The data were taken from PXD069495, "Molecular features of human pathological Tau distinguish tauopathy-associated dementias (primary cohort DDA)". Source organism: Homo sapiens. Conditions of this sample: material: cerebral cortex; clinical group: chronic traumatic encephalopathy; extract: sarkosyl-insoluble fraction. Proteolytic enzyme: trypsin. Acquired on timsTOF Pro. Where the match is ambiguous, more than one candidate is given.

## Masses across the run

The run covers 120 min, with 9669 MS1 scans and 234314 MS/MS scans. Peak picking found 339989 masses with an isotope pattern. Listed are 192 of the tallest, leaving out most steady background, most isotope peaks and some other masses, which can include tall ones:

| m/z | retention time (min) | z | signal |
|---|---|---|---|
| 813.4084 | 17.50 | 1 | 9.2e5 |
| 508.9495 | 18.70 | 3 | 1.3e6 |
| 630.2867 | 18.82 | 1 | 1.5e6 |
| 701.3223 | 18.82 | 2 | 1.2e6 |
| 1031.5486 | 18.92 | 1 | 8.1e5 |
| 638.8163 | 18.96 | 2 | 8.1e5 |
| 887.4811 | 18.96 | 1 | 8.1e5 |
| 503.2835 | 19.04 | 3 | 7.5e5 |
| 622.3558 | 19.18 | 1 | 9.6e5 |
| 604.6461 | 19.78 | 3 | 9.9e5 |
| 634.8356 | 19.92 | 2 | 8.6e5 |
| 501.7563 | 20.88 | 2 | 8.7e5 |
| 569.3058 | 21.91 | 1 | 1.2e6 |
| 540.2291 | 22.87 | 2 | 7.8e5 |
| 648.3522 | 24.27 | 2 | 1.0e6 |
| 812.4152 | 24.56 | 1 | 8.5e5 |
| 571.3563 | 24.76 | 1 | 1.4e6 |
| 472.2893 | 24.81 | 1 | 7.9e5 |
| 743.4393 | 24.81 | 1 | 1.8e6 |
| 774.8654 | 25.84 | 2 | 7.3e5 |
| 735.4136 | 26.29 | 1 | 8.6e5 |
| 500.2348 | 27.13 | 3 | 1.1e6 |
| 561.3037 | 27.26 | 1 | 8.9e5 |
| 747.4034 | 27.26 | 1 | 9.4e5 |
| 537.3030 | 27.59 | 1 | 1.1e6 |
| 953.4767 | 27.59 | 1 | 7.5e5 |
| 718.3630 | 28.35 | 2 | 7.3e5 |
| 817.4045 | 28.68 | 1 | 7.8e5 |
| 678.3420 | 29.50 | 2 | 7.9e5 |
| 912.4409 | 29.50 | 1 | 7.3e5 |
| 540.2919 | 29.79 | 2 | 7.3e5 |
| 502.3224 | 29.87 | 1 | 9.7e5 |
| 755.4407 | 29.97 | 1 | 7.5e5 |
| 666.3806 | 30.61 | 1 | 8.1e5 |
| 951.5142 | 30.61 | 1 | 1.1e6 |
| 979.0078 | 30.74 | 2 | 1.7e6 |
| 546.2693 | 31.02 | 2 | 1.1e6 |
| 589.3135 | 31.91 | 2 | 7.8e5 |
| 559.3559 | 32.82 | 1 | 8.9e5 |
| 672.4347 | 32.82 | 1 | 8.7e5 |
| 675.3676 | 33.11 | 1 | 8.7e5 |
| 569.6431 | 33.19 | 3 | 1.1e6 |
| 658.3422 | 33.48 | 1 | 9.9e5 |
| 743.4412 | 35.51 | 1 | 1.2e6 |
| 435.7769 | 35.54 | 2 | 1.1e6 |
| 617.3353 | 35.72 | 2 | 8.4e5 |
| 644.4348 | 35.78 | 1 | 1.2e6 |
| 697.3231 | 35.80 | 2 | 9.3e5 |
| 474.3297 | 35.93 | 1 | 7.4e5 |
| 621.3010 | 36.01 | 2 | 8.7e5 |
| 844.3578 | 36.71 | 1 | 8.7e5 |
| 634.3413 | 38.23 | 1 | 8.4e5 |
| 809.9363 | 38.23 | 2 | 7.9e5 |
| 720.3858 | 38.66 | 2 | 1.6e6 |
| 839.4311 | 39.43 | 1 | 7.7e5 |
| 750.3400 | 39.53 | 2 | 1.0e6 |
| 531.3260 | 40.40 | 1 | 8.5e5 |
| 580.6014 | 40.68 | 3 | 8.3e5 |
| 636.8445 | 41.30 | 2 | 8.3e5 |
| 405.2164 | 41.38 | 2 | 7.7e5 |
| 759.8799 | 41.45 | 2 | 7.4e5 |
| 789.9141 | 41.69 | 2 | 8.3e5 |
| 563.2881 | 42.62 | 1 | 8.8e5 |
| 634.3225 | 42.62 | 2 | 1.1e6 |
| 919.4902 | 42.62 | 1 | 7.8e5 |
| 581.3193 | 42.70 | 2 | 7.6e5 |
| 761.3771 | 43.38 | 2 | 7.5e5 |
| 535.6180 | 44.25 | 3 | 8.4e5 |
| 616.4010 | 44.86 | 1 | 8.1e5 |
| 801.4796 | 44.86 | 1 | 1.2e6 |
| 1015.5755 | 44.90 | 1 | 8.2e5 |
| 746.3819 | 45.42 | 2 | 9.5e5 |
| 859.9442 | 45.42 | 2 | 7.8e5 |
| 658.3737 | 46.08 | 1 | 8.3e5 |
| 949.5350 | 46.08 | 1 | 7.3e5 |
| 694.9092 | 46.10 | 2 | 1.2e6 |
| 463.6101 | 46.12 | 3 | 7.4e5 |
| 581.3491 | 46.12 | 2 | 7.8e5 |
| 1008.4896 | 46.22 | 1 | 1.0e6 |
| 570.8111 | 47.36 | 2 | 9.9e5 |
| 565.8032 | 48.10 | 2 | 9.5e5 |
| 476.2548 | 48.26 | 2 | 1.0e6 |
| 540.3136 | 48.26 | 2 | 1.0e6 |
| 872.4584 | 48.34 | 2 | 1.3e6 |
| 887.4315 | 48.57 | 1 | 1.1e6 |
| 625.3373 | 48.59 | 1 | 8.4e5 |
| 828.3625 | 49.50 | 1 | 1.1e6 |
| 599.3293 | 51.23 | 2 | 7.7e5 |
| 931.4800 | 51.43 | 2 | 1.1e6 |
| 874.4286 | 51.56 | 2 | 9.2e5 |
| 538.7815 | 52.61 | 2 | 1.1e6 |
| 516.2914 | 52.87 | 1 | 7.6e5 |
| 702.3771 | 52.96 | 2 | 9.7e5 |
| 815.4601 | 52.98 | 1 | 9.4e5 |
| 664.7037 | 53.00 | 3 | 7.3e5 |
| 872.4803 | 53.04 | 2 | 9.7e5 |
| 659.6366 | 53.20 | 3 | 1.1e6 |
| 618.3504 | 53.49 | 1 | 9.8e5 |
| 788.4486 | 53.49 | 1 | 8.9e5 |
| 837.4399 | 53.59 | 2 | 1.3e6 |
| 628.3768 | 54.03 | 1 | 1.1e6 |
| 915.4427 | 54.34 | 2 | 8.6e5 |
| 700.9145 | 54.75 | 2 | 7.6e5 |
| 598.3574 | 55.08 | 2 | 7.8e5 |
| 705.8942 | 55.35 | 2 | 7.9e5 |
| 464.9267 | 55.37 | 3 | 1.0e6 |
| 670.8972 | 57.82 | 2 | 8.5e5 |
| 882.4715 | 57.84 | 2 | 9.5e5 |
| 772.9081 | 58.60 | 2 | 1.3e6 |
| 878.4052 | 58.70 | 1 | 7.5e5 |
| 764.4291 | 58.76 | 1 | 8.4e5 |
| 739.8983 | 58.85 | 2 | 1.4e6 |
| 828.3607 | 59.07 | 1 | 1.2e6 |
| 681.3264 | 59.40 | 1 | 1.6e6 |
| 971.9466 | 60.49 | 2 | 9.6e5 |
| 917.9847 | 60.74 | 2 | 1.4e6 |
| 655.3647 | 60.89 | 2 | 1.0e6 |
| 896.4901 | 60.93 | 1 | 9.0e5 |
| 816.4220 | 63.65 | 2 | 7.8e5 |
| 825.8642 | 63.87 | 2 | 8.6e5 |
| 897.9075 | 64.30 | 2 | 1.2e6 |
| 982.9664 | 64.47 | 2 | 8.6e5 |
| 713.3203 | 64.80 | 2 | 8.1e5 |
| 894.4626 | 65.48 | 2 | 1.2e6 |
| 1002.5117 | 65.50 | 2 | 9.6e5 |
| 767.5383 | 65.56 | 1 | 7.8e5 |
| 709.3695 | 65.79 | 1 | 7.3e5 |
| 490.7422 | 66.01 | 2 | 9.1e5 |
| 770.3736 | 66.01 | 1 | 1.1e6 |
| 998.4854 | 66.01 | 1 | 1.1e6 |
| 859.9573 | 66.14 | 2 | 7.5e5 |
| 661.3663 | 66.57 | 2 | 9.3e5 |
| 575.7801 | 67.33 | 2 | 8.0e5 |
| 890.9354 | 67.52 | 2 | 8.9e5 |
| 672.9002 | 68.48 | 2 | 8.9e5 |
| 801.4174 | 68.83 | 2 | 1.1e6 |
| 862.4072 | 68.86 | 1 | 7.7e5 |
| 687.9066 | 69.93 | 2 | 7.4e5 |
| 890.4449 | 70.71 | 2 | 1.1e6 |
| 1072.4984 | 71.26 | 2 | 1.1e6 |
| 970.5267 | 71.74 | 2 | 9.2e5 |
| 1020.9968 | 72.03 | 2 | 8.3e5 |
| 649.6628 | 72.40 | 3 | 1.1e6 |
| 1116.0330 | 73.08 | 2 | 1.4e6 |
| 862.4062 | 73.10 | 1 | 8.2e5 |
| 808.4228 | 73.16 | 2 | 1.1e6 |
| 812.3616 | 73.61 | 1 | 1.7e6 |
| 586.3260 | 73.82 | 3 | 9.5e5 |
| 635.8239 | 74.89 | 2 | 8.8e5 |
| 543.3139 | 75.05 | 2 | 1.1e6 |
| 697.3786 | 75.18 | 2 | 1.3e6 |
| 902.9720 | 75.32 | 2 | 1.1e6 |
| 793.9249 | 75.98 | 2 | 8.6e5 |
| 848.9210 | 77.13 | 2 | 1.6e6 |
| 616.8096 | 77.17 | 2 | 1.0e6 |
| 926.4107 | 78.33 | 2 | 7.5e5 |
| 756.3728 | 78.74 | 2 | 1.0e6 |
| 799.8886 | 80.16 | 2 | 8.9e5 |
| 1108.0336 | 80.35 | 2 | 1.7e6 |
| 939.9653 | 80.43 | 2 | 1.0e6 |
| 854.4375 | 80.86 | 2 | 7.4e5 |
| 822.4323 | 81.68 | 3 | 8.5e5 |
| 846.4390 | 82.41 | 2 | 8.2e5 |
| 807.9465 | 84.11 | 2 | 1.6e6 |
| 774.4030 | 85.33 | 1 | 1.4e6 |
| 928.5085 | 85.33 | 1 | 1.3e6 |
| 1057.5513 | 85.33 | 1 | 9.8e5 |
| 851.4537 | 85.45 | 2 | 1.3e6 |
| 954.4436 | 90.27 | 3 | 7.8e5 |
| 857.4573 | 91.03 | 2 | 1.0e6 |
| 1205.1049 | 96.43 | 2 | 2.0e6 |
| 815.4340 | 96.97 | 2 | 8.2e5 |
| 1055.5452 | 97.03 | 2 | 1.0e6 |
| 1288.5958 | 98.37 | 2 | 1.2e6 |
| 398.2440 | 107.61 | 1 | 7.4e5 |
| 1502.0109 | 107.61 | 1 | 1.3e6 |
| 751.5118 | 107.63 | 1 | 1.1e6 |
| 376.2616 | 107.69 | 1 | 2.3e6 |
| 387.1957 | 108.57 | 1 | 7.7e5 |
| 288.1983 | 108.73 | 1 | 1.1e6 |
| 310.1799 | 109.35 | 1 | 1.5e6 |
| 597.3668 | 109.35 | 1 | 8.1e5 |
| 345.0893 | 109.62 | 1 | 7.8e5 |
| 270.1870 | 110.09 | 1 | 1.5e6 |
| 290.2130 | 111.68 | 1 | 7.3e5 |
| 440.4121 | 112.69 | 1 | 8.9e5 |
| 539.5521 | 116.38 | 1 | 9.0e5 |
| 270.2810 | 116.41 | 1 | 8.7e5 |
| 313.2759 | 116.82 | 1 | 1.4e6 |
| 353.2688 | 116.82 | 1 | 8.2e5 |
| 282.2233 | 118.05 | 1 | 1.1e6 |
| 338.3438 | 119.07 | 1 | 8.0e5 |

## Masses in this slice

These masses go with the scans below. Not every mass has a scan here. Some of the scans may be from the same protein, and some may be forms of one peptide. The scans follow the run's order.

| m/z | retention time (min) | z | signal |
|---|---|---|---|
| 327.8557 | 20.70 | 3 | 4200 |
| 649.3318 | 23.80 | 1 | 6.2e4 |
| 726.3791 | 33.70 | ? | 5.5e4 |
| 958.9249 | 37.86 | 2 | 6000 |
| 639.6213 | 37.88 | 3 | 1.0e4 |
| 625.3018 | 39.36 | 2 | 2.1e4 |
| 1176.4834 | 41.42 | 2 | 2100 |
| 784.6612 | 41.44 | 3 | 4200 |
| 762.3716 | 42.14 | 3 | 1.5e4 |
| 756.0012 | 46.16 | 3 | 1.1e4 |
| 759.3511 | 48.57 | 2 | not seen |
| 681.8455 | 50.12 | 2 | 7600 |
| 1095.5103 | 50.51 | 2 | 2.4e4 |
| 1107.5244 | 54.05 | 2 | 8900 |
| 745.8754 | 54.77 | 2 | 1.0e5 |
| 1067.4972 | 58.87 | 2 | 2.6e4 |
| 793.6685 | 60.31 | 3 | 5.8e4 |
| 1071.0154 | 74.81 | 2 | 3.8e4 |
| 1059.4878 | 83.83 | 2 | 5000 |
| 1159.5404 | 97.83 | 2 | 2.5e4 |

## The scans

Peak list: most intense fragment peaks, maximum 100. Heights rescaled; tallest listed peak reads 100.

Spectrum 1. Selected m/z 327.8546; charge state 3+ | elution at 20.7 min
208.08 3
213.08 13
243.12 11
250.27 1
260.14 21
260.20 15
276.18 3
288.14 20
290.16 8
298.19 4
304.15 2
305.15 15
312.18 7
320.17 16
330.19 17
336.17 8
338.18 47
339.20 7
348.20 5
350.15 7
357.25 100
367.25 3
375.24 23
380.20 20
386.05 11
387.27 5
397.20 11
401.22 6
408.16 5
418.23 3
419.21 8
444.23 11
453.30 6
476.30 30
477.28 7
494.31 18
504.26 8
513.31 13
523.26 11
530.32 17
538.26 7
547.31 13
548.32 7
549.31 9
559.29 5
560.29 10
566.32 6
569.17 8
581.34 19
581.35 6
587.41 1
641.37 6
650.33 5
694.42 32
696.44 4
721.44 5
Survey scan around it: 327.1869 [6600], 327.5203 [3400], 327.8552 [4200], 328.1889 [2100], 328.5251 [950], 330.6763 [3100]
Sequence: C(pam)ILSHPIK
Assignment confidence: confident, 99%
Protein: Rab GDP dissociation inhibitor alpha (GDI1, P31150) (or a close relative)
Peak assignments:
260.14: a2
260.20: y2
288.14: b2
304.15: b5-H2O²⁺
320.17: internal LSH-H2O
338.18: internal LSH
339.20: y6-NH3²⁺
357.25: y3
401.22: b3
418.23: b7²⁺
476.30: y4-H2O
477.28: y4-NH3
494.31: y4
581.34: y5
694.42: y6

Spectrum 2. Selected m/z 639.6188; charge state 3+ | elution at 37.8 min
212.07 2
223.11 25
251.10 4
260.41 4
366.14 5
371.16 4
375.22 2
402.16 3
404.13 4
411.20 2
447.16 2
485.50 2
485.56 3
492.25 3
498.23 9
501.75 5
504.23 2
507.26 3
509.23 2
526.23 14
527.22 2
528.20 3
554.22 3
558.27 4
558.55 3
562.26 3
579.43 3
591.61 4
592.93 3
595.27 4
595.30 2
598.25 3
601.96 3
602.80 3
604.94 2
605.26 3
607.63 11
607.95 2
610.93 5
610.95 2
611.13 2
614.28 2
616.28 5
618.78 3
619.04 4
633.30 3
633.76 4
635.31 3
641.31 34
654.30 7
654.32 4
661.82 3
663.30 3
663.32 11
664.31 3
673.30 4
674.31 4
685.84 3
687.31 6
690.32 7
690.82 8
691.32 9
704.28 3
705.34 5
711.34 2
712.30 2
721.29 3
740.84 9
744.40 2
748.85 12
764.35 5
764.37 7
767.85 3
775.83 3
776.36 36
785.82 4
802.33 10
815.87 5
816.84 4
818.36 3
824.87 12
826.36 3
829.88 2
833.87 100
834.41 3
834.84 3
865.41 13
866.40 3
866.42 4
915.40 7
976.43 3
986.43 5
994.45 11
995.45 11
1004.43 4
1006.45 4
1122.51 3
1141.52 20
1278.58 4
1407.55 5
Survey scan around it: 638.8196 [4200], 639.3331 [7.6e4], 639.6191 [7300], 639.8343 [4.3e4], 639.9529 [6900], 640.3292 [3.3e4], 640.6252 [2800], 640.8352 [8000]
Sequence: SYDATTHFETTC(pam)NDIK
Assignment confidence: confident, 99%
Protein: Rab GDP dissociation inhibitor alpha (GDI1, P31150)
Peak assignments:
223.11: a2
251.10: b2
366.14: b3
375.22: y3
404.13: internal C(pam)ND
411.20: internal ATTH
562.26: y9-H2O²⁺
663.32: y5
690.32: y11²⁺
690.82: y11²⁺+i
691.32: y11²⁺+2i
740.84: y12²⁺
764.37: y6
767.85: y13-NH3²⁺
776.36: y13²⁺
824.87: y14-H2O²⁺
833.87: y14²⁺
865.41: y7
915.40: y15²⁺
976.43: y8-H2O
994.45: y8
1141.52: y9
1278.58: y10

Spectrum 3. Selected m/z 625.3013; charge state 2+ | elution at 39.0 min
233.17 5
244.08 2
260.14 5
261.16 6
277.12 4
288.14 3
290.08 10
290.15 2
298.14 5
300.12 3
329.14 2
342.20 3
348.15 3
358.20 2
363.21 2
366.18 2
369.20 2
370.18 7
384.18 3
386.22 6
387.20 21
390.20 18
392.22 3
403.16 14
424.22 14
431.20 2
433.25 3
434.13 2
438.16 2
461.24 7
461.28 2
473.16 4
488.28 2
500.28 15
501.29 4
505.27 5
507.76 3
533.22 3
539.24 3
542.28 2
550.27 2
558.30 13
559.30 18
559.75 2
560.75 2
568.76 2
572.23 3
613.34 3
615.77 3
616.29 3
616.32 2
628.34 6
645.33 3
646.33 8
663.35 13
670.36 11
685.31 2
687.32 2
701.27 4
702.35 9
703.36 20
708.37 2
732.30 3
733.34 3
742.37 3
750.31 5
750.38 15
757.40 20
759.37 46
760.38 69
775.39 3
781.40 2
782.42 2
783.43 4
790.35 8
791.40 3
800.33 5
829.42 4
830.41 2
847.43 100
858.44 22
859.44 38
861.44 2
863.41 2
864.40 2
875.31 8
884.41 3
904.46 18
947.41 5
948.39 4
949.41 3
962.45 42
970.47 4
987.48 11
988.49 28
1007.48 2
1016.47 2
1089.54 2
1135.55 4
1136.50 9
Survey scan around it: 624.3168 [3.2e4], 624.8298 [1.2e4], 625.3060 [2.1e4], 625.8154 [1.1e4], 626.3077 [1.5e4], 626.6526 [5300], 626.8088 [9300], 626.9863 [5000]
Sequence: IC(pam)DPSYIPDR
Assignment confidence: confident, 99%
Protein: Rab GDP dissociation inhibitor alpha (GDI1, P31150)
Peak assignments:
260.14: a2
288.14: b2
290.15: y2
348.15: internal PSY
370.18: y3-NH3
387.20: y3
403.16: b3
424.22: y7²⁺
461.24: internal PSYI
500.28: y4
559.75: y9-H2O²⁺
568.76: y9²⁺
616.29: prec-H2O²⁺
645.33: y5-H2O
663.35: y5
732.30: b6-H2O
733.34: y6-NH3
750.31: b6
750.38: y6
829.42: y7-H2O
830.41: y7-NH3
847.43: y7
863.41: b7
962.45: y8
1136.50: y9

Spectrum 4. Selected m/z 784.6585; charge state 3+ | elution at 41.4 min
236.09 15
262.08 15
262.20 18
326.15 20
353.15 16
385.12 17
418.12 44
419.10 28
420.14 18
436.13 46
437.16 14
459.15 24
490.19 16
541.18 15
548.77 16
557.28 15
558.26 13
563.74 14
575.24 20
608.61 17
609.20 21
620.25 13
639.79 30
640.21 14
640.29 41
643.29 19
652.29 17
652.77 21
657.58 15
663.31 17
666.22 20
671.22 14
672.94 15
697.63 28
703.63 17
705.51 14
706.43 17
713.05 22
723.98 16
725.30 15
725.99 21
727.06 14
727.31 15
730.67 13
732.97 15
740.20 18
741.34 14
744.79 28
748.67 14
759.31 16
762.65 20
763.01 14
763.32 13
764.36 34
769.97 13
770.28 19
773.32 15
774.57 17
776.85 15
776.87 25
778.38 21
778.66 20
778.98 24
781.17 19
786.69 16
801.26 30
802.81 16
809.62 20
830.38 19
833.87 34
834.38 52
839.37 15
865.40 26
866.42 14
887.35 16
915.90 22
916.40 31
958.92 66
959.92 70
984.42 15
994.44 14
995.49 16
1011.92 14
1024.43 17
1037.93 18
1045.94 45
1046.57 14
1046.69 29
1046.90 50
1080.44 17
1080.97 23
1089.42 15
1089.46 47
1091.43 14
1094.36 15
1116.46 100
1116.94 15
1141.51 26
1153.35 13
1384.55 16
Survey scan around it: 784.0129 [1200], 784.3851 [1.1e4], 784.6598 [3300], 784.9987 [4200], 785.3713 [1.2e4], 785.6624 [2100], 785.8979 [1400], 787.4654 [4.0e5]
Relative to scan 2, this peptide measures about 435.12 Da heavier. Recurring here: scan 2's y5, y6, y7, y8, y9 and y14²⁺. Shifted by that mass: scan 2's b3 to 801.26 (b6 here).
Sequence: C(pam)SC(pam)SYDATTHFETTC(pam)NDIK
Assignment confidence: confident, 99%
Protein: Rab GDP dissociation inhibitor alpha (GDI1, P31150)
Peak assignments:
262.08: b2
418.12: b3-H2O
436.13: b3
437.16: internal SYDA
639.79: y10²⁺
640.29: y10²⁺+i
663.31: y5
697.63: y17³⁺
764.36: y6
778.66: prec-H2O³⁺
778.98: prec-NH3³⁺
801.26: b6
833.87: y14²⁺
834.38: y14²⁺+i
865.40: y7
958.92: y16²⁺
994.44: y8
1045.94: y17²⁺
1046.90: b17²⁺
1080.44: y18-H2O²⁺
1089.46: y18²⁺
1141.51: y9

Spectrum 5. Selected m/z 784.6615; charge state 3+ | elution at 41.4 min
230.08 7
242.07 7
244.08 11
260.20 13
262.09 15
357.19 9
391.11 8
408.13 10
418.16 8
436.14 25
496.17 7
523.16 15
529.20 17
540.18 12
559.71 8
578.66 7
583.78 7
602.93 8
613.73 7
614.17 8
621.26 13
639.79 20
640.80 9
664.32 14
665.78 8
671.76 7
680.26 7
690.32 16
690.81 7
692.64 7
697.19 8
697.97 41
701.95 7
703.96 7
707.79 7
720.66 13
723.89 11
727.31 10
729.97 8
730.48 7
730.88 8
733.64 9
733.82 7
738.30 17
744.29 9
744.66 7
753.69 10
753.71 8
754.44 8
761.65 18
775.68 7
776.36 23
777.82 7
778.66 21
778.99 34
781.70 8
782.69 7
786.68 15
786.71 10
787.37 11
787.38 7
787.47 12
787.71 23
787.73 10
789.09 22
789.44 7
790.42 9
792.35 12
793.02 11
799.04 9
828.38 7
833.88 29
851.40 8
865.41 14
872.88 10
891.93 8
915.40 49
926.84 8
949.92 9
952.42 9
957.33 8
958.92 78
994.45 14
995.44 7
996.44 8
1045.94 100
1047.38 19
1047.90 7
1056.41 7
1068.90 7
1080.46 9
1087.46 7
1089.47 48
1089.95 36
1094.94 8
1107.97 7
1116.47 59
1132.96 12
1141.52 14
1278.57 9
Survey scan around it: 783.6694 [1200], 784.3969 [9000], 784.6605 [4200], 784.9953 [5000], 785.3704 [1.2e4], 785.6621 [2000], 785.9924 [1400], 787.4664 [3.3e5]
The same precursor as scan 4 and at about the same time. The peaks in common include that scan's y7, y8, y9, y10²⁺, y14²⁺, y16²⁺, y17²⁺ and y18²⁺.
Sequence: C(pam)SC(pam)SYDATTHFETTC(pam)NDIK
Assignment confidence: confident, 99%
Protein: Rab GDP dissociation inhibitor alpha (GDI1, P31150)
Peak assignments:
244.08: b2-H2O
260.20: y2
262.09: b2
408.13: a3
436.14: b3
523.16: b4
639.79: y10²⁺
690.32: y11²⁺
744.29: b12²⁺
776.36: y13²⁺
778.66: prec-H2O³⁺
778.99: prec-NH3³⁺
833.88: y14²⁺
865.41: y7
915.40: y15²⁺
949.92: y16-H2O²⁺
958.92: y16²⁺
994.45: y8
1045.94: y17²⁺
1080.46: y18-H2O²⁺
1089.47: y18²⁺
1141.52: y9
1278.57: y10

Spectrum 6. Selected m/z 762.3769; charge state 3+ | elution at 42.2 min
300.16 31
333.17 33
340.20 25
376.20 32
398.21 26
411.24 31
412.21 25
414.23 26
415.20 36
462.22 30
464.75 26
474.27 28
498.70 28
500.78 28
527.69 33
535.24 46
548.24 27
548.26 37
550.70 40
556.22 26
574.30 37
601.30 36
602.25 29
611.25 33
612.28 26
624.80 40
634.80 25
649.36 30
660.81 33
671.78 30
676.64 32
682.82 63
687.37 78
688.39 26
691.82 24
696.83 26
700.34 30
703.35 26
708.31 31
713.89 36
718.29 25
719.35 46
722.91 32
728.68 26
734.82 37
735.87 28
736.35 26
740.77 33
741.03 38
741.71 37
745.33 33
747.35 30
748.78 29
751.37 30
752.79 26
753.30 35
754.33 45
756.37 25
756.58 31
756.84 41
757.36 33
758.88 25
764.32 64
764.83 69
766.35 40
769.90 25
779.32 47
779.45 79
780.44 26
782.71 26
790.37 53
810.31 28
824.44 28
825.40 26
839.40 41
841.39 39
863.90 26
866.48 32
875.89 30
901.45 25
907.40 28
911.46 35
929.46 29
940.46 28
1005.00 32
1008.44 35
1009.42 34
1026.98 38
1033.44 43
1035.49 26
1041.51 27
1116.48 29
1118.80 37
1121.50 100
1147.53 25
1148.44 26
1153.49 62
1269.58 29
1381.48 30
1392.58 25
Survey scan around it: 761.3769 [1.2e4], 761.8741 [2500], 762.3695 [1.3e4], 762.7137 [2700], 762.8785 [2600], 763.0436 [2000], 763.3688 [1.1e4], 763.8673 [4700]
Sequence: KSDIYVC(pam)M(ox)ISYAHNVAAQGK
Assignment confidence: fairly confident, 90%
Protein: Rab GDP dissociation inhibitor alpha (GDI1, P31150)
Peak assignments:
474.27: y5
687.37: y7
703.35: y13²⁺
756.37: prec-H2O³⁺
790.37: y14²⁺
824.44: y8
1026.98: y18-NH3²⁺
1035.49: y18²⁺
1041.51: b18²⁺

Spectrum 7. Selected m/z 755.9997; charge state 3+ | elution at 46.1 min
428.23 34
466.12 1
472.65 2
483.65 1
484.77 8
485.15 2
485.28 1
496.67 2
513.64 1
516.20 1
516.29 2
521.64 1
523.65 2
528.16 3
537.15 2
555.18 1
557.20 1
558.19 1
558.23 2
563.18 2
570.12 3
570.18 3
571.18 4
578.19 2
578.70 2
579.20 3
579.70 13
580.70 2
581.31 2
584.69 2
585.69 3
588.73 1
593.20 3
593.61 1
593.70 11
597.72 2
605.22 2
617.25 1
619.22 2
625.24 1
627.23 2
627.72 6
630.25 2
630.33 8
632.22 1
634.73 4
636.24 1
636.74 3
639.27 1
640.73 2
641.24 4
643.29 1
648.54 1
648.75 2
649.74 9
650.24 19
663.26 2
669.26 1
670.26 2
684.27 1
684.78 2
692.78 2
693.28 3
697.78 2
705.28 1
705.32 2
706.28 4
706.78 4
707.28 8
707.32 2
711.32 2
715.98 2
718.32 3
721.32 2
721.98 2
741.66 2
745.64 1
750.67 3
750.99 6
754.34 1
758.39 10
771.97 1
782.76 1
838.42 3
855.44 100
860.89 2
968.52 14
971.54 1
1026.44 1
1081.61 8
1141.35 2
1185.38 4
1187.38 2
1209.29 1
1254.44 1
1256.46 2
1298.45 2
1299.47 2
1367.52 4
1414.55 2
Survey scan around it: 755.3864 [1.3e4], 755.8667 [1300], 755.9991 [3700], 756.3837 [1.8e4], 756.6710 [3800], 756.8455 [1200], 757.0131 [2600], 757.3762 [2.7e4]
Sequence: no peptide assigned

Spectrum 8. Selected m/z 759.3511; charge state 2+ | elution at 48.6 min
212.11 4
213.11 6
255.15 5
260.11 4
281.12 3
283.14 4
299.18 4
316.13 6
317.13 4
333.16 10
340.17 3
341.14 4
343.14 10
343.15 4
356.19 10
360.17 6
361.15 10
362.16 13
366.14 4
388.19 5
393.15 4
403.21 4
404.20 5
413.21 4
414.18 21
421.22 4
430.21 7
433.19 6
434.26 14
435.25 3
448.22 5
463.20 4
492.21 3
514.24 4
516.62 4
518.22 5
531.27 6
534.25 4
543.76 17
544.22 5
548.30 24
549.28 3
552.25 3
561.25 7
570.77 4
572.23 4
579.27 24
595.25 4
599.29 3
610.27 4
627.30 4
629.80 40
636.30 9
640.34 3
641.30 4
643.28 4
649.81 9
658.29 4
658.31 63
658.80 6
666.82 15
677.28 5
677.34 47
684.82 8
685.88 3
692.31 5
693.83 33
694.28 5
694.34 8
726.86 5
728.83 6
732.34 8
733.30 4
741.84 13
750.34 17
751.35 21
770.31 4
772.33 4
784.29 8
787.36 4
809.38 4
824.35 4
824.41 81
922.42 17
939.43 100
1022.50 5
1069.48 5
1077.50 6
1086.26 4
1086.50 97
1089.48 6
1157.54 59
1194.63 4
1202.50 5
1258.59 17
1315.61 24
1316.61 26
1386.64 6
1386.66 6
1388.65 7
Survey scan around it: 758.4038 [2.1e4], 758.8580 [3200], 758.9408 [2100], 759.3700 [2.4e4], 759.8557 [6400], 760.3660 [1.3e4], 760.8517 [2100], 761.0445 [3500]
Sequence: MAGTAFDFENMKR
Assignment confidence: confident, 99%
Protein: Rab GDP dissociation inhibitor alpha (GDI1, P31150)
Peak assignments:
260.11: b3
333.16: a4
343.14: b4-H2O
361.15: b4
414.18: b5-H2O
434.26: y3
531.27: y4-NH3
543.76: y8²⁺
548.30: y4
561.25: b6-H2O
579.27: y9²⁺
629.80: y10²⁺
649.81: y11-NH3²⁺
658.31: y11²⁺
677.34: y5
684.82: y12-H2O²⁺
693.83: y12²⁺
694.28: b7
750.34: prec-H2O²⁺
824.41: y6
922.42: y7-NH3
939.43: y7
1069.48: y8-NH3
1086.50: y8
1157.54: y9
1258.59: y10
1315.61: y11
1316.61: y11+i
1386.66: y12

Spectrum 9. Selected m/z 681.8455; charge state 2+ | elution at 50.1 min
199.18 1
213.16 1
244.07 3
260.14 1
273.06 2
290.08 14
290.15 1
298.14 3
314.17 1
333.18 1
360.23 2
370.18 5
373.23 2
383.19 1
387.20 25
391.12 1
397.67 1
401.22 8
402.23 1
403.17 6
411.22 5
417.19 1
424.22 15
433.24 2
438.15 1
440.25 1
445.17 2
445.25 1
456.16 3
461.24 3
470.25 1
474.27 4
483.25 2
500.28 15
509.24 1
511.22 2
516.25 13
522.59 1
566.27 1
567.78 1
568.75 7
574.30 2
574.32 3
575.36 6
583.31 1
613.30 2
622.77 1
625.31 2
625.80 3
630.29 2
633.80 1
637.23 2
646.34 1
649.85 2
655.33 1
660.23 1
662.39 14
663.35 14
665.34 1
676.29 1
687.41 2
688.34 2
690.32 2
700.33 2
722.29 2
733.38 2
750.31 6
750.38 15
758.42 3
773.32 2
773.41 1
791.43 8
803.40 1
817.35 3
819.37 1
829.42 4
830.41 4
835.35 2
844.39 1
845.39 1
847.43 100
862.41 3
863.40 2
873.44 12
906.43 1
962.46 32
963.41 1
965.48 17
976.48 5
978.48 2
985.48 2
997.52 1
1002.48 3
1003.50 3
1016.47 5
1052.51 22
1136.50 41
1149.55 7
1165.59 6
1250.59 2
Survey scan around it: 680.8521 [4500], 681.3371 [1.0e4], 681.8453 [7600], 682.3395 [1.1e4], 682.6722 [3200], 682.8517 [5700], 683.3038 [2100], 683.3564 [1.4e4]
Against scan 3, this peptide measures about 113.09 Da heavier. The peaks in common include that scan's y4, y5, y6, y7, y7²⁺, y8, y9 and y9²⁺. Moved by the same mass: scan 3's b2 to 401.22 (b3 here), b3 to 516.25 (b4 here), b6 to 863.40 (b7 here), b7 to 976.48 (b8 here).
Sequence: LIC(pam)DPSYIPDR
Assignment confidence: confident, 99%
Protein: Rab GDP dissociation inhibitor alpha (GDI1, P31150)
Peak assignments:
199.18: a2
290.08: internal C(pam)D
290.15: y2
370.18: y3-NH3
373.23: a3
387.20: y3
401.22: b3
403.17: internal IC(pam)D
424.22: y7²⁺
461.24: internal PSYI
500.28: y4
516.25: b4
568.75: y9²⁺
613.30: b5
663.35: y5
700.33: b6
750.38: y6
829.42: y7-H2O
830.41: y7-NH3
845.39: b7-H2O
847.43: y7
863.40: b7
962.46: y8
976.48: b8
1136.50: y9

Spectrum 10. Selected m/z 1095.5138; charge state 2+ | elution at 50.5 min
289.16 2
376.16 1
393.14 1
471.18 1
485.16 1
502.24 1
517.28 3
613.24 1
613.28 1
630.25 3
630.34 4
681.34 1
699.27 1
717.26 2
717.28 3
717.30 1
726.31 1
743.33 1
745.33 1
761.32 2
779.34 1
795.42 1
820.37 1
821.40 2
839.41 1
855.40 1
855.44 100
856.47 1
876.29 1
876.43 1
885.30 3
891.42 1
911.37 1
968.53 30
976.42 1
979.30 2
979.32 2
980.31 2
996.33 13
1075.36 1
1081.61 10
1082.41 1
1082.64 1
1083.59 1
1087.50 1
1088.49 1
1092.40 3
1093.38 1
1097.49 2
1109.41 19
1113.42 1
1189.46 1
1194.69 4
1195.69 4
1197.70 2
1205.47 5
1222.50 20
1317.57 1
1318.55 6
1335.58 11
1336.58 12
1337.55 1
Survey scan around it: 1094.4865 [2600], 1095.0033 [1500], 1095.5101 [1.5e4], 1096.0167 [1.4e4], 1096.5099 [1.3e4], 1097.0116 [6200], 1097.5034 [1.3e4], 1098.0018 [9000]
Sequence: NTNDANSC(triox)QIIIPQNQVNR
Assignment confidence: tentative, 40%
Protein: Rab GDP dissociation inhibitor alpha (GDI1, P31150) (or a close relative), if the peptide is right
Peak assignments:
289.16: y2
630.25: b6
630.34: y5
681.34: internal PQNQVN
699.27: b7-H2O
717.28: b7
855.44: y7
968.53: y8
979.30: b9-NH3
980.31: b9-NH3+i
996.33: b9
1081.61: y9
1092.40: b10-NH3
1109.41: b10
1194.69: y10
1195.69: y10+i
1205.47: b11-NH3
1222.50: b11
1317.57: b12-H2O
1318.55: b12-NH3
1335.58: b12
1336.58: b12+i

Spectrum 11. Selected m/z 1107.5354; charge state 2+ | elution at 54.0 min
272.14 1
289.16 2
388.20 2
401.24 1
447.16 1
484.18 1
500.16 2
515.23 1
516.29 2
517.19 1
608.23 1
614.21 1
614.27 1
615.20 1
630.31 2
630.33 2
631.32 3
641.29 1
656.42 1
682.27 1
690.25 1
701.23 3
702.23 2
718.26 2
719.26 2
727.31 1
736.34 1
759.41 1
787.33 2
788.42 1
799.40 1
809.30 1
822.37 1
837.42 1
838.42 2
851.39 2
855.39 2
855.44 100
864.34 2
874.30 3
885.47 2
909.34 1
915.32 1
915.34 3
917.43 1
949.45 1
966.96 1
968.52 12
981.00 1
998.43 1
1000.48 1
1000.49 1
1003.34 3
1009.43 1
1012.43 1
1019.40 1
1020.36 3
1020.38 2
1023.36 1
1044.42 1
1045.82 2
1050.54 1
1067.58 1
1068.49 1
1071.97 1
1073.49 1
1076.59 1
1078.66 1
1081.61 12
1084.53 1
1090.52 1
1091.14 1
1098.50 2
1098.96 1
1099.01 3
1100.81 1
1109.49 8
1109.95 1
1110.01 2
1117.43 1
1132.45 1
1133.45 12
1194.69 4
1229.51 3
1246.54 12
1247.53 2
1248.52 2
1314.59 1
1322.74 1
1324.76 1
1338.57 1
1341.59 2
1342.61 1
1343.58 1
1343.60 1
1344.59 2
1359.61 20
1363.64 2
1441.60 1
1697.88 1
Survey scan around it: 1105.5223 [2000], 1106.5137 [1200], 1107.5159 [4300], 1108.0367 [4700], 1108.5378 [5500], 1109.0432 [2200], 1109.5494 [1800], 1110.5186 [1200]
Sequence: NTN(deam)DANSC(pam)QIIIPQNQVNR
Assignment confidence: leaning, 75%
Lower-ranked matches: N(deam)TNDANSC(pam)QIIIPQNQVNR (doubtful, 20%)
Protein: Rab GDP dissociation inhibitor alpha (GDI1, P31150) (or a close relative)
Peak assignments for the first candidate:
272.14: y2-NH3
289.16: y2
500.16: b5-NH3
516.29: y4
517.19: b5
614.21: b6-NH3
630.33: y5
701.23: b7-NH3
718.26: b7
838.42: y7-NH3
855.44: y7
874.30: b8-H2O
968.52: y8
1003.34: b9-NH3
1020.38: b9
1081.61: y9
1099.01: prec-NH3²⁺
1133.45: b10
1194.69: y10
1229.51: b11-NH3
1246.54: b11
1322.74: y11
1341.59: b12-H2O
1359.61: b12
1697.88: y14

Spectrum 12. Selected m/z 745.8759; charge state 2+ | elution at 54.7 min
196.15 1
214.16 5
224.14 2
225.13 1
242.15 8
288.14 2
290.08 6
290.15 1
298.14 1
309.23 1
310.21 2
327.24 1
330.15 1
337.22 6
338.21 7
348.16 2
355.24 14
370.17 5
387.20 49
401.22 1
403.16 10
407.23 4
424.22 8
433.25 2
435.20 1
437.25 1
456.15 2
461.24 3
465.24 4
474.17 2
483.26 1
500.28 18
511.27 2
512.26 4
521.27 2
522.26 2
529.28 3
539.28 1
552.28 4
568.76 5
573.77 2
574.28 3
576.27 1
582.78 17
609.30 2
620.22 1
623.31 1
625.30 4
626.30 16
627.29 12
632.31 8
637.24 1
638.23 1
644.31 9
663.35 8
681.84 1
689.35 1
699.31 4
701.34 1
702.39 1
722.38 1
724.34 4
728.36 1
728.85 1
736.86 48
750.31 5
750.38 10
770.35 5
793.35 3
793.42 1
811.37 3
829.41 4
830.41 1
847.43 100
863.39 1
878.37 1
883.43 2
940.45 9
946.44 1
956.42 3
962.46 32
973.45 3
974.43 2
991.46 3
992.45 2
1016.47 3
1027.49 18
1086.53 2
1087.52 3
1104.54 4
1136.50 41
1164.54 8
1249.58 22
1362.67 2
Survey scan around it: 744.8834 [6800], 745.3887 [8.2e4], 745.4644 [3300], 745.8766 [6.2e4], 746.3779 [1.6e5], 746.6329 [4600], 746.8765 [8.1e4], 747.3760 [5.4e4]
Against scan 9, this peptide measures about 128.06 Da heavier. Shared peaks include scan 9's y4, y5, y6, y7, y7²⁺, y8, y9 and y9²⁺. Moved by the same mass: scan 9's b3 to 529.28 (b4 here), b4 to 644.31 (b5 here), b7 to 991.46 (b8 here), b8 to 1104.54 (b9 here).
Sequence: QLIC(pam)DPSYIPDR
Assignment confidence: confident, 99%
Protein: Rab GDP dissociation inhibitor alpha (GDI1, P31150)
Peak assignments:
214.16: a2
224.14: b2-H2O
225.13: b2-NH3
242.15: b2
290.08: internal C(pam)D
290.15: y2
327.24: a3
330.15: internal PSY-H2O
337.22: b3-H2O
338.21: b3-NH3
348.16: internal PSY
355.24: b3
370.17: y3-NH3
387.20: y3
401.22: internal LIC(pam)
403.16: internal IC(pam)D
424.22: y7²⁺
461.24: internal PSYI
474.17: internal C(pam)DPS
483.26: y4-NH3
500.28: y4
511.27: b4-H2O
512.26: b4-NH3
529.28: b4
568.76: y9²⁺
625.30: y10²⁺
626.30: b5-H2O
627.29: b5-NH3
644.31: b5
663.35: y5
681.84: y11²⁺
724.34: b6-NH3
736.86: prec-H2O²⁺
750.38: y6
811.37: b7-NH3
829.41: y7-H2O
830.41: y7-NH3
847.43: y7
962.46: y8
973.45: b8-H2O
974.43: b8-NH3
991.46: b8
1086.53: b9-H2O
1087.52: b9-NH3
1104.54: b9
1136.50: y9
1249.58: y10
1362.67: y11
Likely co-fragmented peptide: DIVHSGLAYTMER [z=2] - y3 435.20, b4 465.24, b5 552.28, b6 609.30, y5 699.31, b7 722.38, y6 770.35, b8 793.42, y7 883.43, y8 940.45, y9 1027.49, y10 1164.54

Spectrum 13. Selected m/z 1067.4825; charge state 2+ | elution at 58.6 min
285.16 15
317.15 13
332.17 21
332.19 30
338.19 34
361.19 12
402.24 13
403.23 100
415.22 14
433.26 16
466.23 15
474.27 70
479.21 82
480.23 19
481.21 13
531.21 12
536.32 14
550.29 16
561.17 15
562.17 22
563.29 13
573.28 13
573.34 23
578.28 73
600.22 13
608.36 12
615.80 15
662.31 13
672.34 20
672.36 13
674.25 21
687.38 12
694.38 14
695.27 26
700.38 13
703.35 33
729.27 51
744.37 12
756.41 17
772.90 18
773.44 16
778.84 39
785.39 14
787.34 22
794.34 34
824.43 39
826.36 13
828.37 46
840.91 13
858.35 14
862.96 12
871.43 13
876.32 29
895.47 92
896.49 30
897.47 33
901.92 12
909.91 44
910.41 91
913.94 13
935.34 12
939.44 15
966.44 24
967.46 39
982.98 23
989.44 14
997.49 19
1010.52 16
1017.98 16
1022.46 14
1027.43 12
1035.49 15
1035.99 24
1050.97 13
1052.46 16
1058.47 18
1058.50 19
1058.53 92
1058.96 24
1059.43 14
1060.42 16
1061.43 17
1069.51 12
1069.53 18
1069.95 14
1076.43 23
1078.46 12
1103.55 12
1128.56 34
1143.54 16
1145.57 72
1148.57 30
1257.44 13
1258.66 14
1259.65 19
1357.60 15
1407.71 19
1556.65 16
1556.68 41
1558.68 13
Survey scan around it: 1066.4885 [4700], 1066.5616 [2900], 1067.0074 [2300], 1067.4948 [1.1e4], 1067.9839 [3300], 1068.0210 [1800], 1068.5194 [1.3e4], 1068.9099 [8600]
Relative to scan 6, the neutral mass is about 151.16 Da lighter. The peaks in common include scan 6's y5, y7, y8 and y13²⁺.
Sequence: SDIYVC(triox)M(ox)ISYAHNVAAQGK
Assignment confidence: fairly confident, 90%
Protein: Rab GDP dissociation inhibitor alpha (GDI1, P31150)
Peak assignments:
332.19: y3
403.23: y4
474.27: y5
479.21: b4
550.29: a5
561.17: internal YVC(triox)M(ox)
573.28: y11²⁺
573.34: y6
578.28: b5
687.38: y7
703.35: y13²⁺
729.27: b6
778.84: y14²⁺
824.43: y8
828.37: y15²⁺
876.32: b7
895.47: y9
909.91: y16²⁺
910.41: y16²⁺+i
966.44: y17²⁺
1035.49: prec-CH4SO²⁺
1035.99: prec-CH4SO²⁺+i
1058.47: prec-H2O²⁺
1058.53: y10
1058.96: prec-NH3²⁺
1076.43: b9
1128.56: y11-NH3
1145.57: y11
1258.66: y12
1556.68: y14

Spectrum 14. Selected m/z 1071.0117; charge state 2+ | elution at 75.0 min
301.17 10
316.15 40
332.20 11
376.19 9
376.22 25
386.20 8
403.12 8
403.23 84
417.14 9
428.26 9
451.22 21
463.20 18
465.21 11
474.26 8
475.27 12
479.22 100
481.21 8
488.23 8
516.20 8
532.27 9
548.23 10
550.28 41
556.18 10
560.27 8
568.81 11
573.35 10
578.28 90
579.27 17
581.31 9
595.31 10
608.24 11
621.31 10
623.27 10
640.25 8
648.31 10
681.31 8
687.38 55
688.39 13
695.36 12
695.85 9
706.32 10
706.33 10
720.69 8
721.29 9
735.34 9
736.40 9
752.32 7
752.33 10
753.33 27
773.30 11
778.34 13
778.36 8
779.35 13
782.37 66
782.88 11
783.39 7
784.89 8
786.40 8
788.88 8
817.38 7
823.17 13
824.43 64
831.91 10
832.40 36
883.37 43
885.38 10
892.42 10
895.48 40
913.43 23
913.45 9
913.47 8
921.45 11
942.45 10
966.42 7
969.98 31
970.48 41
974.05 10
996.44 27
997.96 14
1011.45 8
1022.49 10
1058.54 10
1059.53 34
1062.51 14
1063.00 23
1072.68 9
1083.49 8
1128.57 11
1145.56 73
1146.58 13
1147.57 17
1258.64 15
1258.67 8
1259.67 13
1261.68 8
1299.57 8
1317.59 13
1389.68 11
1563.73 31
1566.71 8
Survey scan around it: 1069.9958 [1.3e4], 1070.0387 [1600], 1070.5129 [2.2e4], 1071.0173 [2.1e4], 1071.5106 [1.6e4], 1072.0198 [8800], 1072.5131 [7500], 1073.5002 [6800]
Compared with scan 13, the neutral mass is about 7.06 Da heavier. Recurring here: that scan's y3, y4, y7, y8, y9, y10, y11 and y12. Shifted by that mass, divided by the ion's charge: that scan's b7 to 883.37, b9 to 1083.49, y14 to 1563.73, y14²⁺ to 782.37, y15²⁺ to 831.91.
Sequence: SDIYVC(pam)MISYAHNVAAQGK
Assignment confidence: confident, 99%
Protein: Rab GDP dissociation inhibitor alpha (GDI1, P31150)
Peak assignments:
316.15: b3
332.20: y3
376.22: internal IYV
386.20: y4-NH3
403.23: y4
479.22: b4
550.28: a5
560.27: b5-H2O
578.28: b5
621.31: y12-NH3²⁺
687.38: y7
695.36: y13²⁺
752.33: b6
782.37: y14²⁺
824.43: y8
831.91: y15²⁺
883.37: b7
895.48: y9
913.45: y16²⁺
969.98: y17²⁺
970.48: y17²⁺+i
996.44: b8
997.96: b18²⁺
1058.54: y10
1062.51: prec-NH3²⁺
1063.00: prec-NH3²⁺+i
1083.49: b9
1145.56: y11
1258.64: y12
1299.57: b11-H2O
1317.59: b11
1389.68: y13
1563.73: y14

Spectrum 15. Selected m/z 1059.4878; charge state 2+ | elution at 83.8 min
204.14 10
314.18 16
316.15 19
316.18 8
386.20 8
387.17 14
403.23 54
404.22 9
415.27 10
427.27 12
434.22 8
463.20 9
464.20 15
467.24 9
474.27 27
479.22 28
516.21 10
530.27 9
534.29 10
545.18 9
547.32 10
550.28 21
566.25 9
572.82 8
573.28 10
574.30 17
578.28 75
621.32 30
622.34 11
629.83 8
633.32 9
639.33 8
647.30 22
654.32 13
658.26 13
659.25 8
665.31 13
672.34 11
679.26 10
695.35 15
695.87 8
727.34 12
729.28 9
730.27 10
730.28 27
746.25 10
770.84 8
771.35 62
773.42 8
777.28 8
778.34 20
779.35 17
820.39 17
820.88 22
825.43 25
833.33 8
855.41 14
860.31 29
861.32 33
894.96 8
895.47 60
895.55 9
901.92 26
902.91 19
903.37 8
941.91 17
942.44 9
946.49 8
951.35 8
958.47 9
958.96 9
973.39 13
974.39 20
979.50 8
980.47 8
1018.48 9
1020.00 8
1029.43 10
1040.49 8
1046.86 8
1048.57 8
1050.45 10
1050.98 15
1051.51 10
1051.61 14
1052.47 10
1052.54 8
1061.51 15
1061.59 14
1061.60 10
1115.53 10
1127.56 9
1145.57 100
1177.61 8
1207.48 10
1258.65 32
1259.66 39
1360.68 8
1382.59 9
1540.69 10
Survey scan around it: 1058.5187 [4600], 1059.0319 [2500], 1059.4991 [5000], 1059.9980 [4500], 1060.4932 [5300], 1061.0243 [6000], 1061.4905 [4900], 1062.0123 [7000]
Compared with scan 13, the neutral mass is about 15.99 Da lighter. Recurring here: that scan's b5, b6, y4, y5, y9, y11, y11²⁺ and y12. Shifted by that mass, divided by the ion's charge: scan 13's b7 to 860.31, y13²⁺ to 695.35, y14 to 1540.69, y14²⁺ to 770.84, y15²⁺ to 820.39.
Sequence: SDIYVC(triox)MISYAHNVAAQGK
Assignment confidence: fairly confident, 90%
Protein: Rab GDP dissociation inhibitor alpha (GDI1, P31150)
Peak assignments:
204.14: y2
316.15: b3
386.20: y4-NH3
403.23: y4
474.27: y5
479.22: b4
545.18: internal YVC(triox)M
573.28: y11²⁺
578.28: b5
621.32: y12-NH3²⁺
629.83: y12²⁺
695.35: y13²⁺
729.28: b6
770.84: y14²⁺
820.39: y15²⁺
820.88: y15²⁺+i
860.31: b7
895.47: y9
901.92: y16²⁺
958.47: y17²⁺
973.39: b8
1050.98: prec-NH3²⁺
1127.56: y11-H2O
1145.57: y11
1258.65: y12
1259.66: y12+i
1540.69: y14

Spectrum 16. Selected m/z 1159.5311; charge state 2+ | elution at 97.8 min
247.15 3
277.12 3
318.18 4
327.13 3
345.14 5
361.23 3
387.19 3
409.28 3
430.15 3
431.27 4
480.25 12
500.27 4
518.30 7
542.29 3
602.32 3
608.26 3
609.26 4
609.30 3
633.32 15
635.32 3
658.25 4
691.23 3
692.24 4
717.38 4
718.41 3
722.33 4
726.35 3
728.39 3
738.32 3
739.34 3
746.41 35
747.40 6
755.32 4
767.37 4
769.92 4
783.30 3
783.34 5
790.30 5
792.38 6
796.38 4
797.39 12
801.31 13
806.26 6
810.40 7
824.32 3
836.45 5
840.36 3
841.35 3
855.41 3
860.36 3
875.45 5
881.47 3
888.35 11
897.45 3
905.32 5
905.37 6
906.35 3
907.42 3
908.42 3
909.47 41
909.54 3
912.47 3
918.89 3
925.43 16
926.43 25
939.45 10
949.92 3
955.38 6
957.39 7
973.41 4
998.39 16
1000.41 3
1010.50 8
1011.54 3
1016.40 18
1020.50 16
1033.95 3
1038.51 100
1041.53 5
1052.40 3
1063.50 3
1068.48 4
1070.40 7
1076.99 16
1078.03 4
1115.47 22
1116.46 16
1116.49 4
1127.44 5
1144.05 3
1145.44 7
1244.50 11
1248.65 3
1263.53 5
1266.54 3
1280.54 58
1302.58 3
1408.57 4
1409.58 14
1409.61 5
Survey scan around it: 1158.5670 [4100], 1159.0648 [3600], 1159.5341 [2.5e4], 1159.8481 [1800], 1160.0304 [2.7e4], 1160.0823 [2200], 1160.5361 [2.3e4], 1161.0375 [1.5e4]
Sequence: FVAISDLYEPIDDGC(pam)ESQVF
Assignment confidence: confident, 99%
Protein: Rab GDP dissociation inhibitor alpha (GDI1, P31150)
Peak assignments:
247.15: b2
318.18: b3
327.13: internal ESQ-H2O
345.14: internal ESQ
431.27: b4
480.25: y4
518.30: b5
633.32: b6
728.39: b7-H2O
746.41: b7
783.34: y6
840.36: y7
909.47: b8
955.38: y8
1020.50: b9-H2O
1038.51: b9
1052.40: y9-H2O
1070.40: y9
1248.65: b11
1263.53: y11-NH3
1280.54: y11
1409.58: y12

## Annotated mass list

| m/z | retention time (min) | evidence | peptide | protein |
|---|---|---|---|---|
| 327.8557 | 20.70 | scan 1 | C(pam)ILSHPIK | GDI1 (or a close relative) |
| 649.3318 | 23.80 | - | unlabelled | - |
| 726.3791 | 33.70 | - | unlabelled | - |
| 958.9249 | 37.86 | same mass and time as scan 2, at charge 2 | SYDATTHFETTC(pam)NDIK | GDI1 |
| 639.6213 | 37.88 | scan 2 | SYDATTHFETTC(pam)NDIK | GDI1 |
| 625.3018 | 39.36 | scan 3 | IC(pam)DPSYIPDR | GDI1 |
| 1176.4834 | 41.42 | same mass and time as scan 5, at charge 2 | C(pam)SC(pam)SYDATTHFETTC(pam)NDIK | GDI1 |
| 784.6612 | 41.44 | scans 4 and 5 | C(pam)SC(pam)SYDATTHFETTC(pam)NDIK | GDI1 |
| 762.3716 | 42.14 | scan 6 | KSDIYVC(pam)M(ox)ISYAHNVAAQGK | GDI1 |
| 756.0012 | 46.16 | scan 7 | unlabelled | - |
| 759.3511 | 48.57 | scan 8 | MAGTAFDFENMKR | GDI1 |
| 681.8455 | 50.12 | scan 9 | LIC(pam)DPSYIPDR | GDI1 |
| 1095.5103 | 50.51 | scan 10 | NTNDANSC(triox)QIIIPQNQVNR (only a guess) | GDI1 (or a close relative), if the peptide is right |
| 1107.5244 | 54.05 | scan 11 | NTN(deam)DANSC(pam)QIIIPQNQVNR (site uncertain) | GDI1 (or a close relative) |
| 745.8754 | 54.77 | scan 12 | QLIC(pam)DPSYIPDR | GDI1 |
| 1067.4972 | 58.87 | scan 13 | SDIYVC(triox)M(ox)ISYAHNVAAQGK | GDI1 |
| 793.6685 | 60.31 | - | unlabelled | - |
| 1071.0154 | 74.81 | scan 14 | SDIYVC(pam)MISYAHNVAAQGK | GDI1 |
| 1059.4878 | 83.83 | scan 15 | SDIYVC(triox)MISYAHNVAAQGK | GDI1 |
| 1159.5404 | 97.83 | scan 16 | FVAISDLYEPIDDGC(pam)ESQVF | GDI1 |

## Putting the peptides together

- Scans 1, 2, 3, 4, 5, 6, 8, 9, 11, 12, 13, 14, 15 and 16: 11 peptides of Rab GDP dissociation inhibitor alpha (GDI1, P31150). These scans cover residues 279-290, 302-348, 380-418 and 424-436 of its 447 residues. 2 of the peptides could also come from a close relative. Scan 10 may belong here too.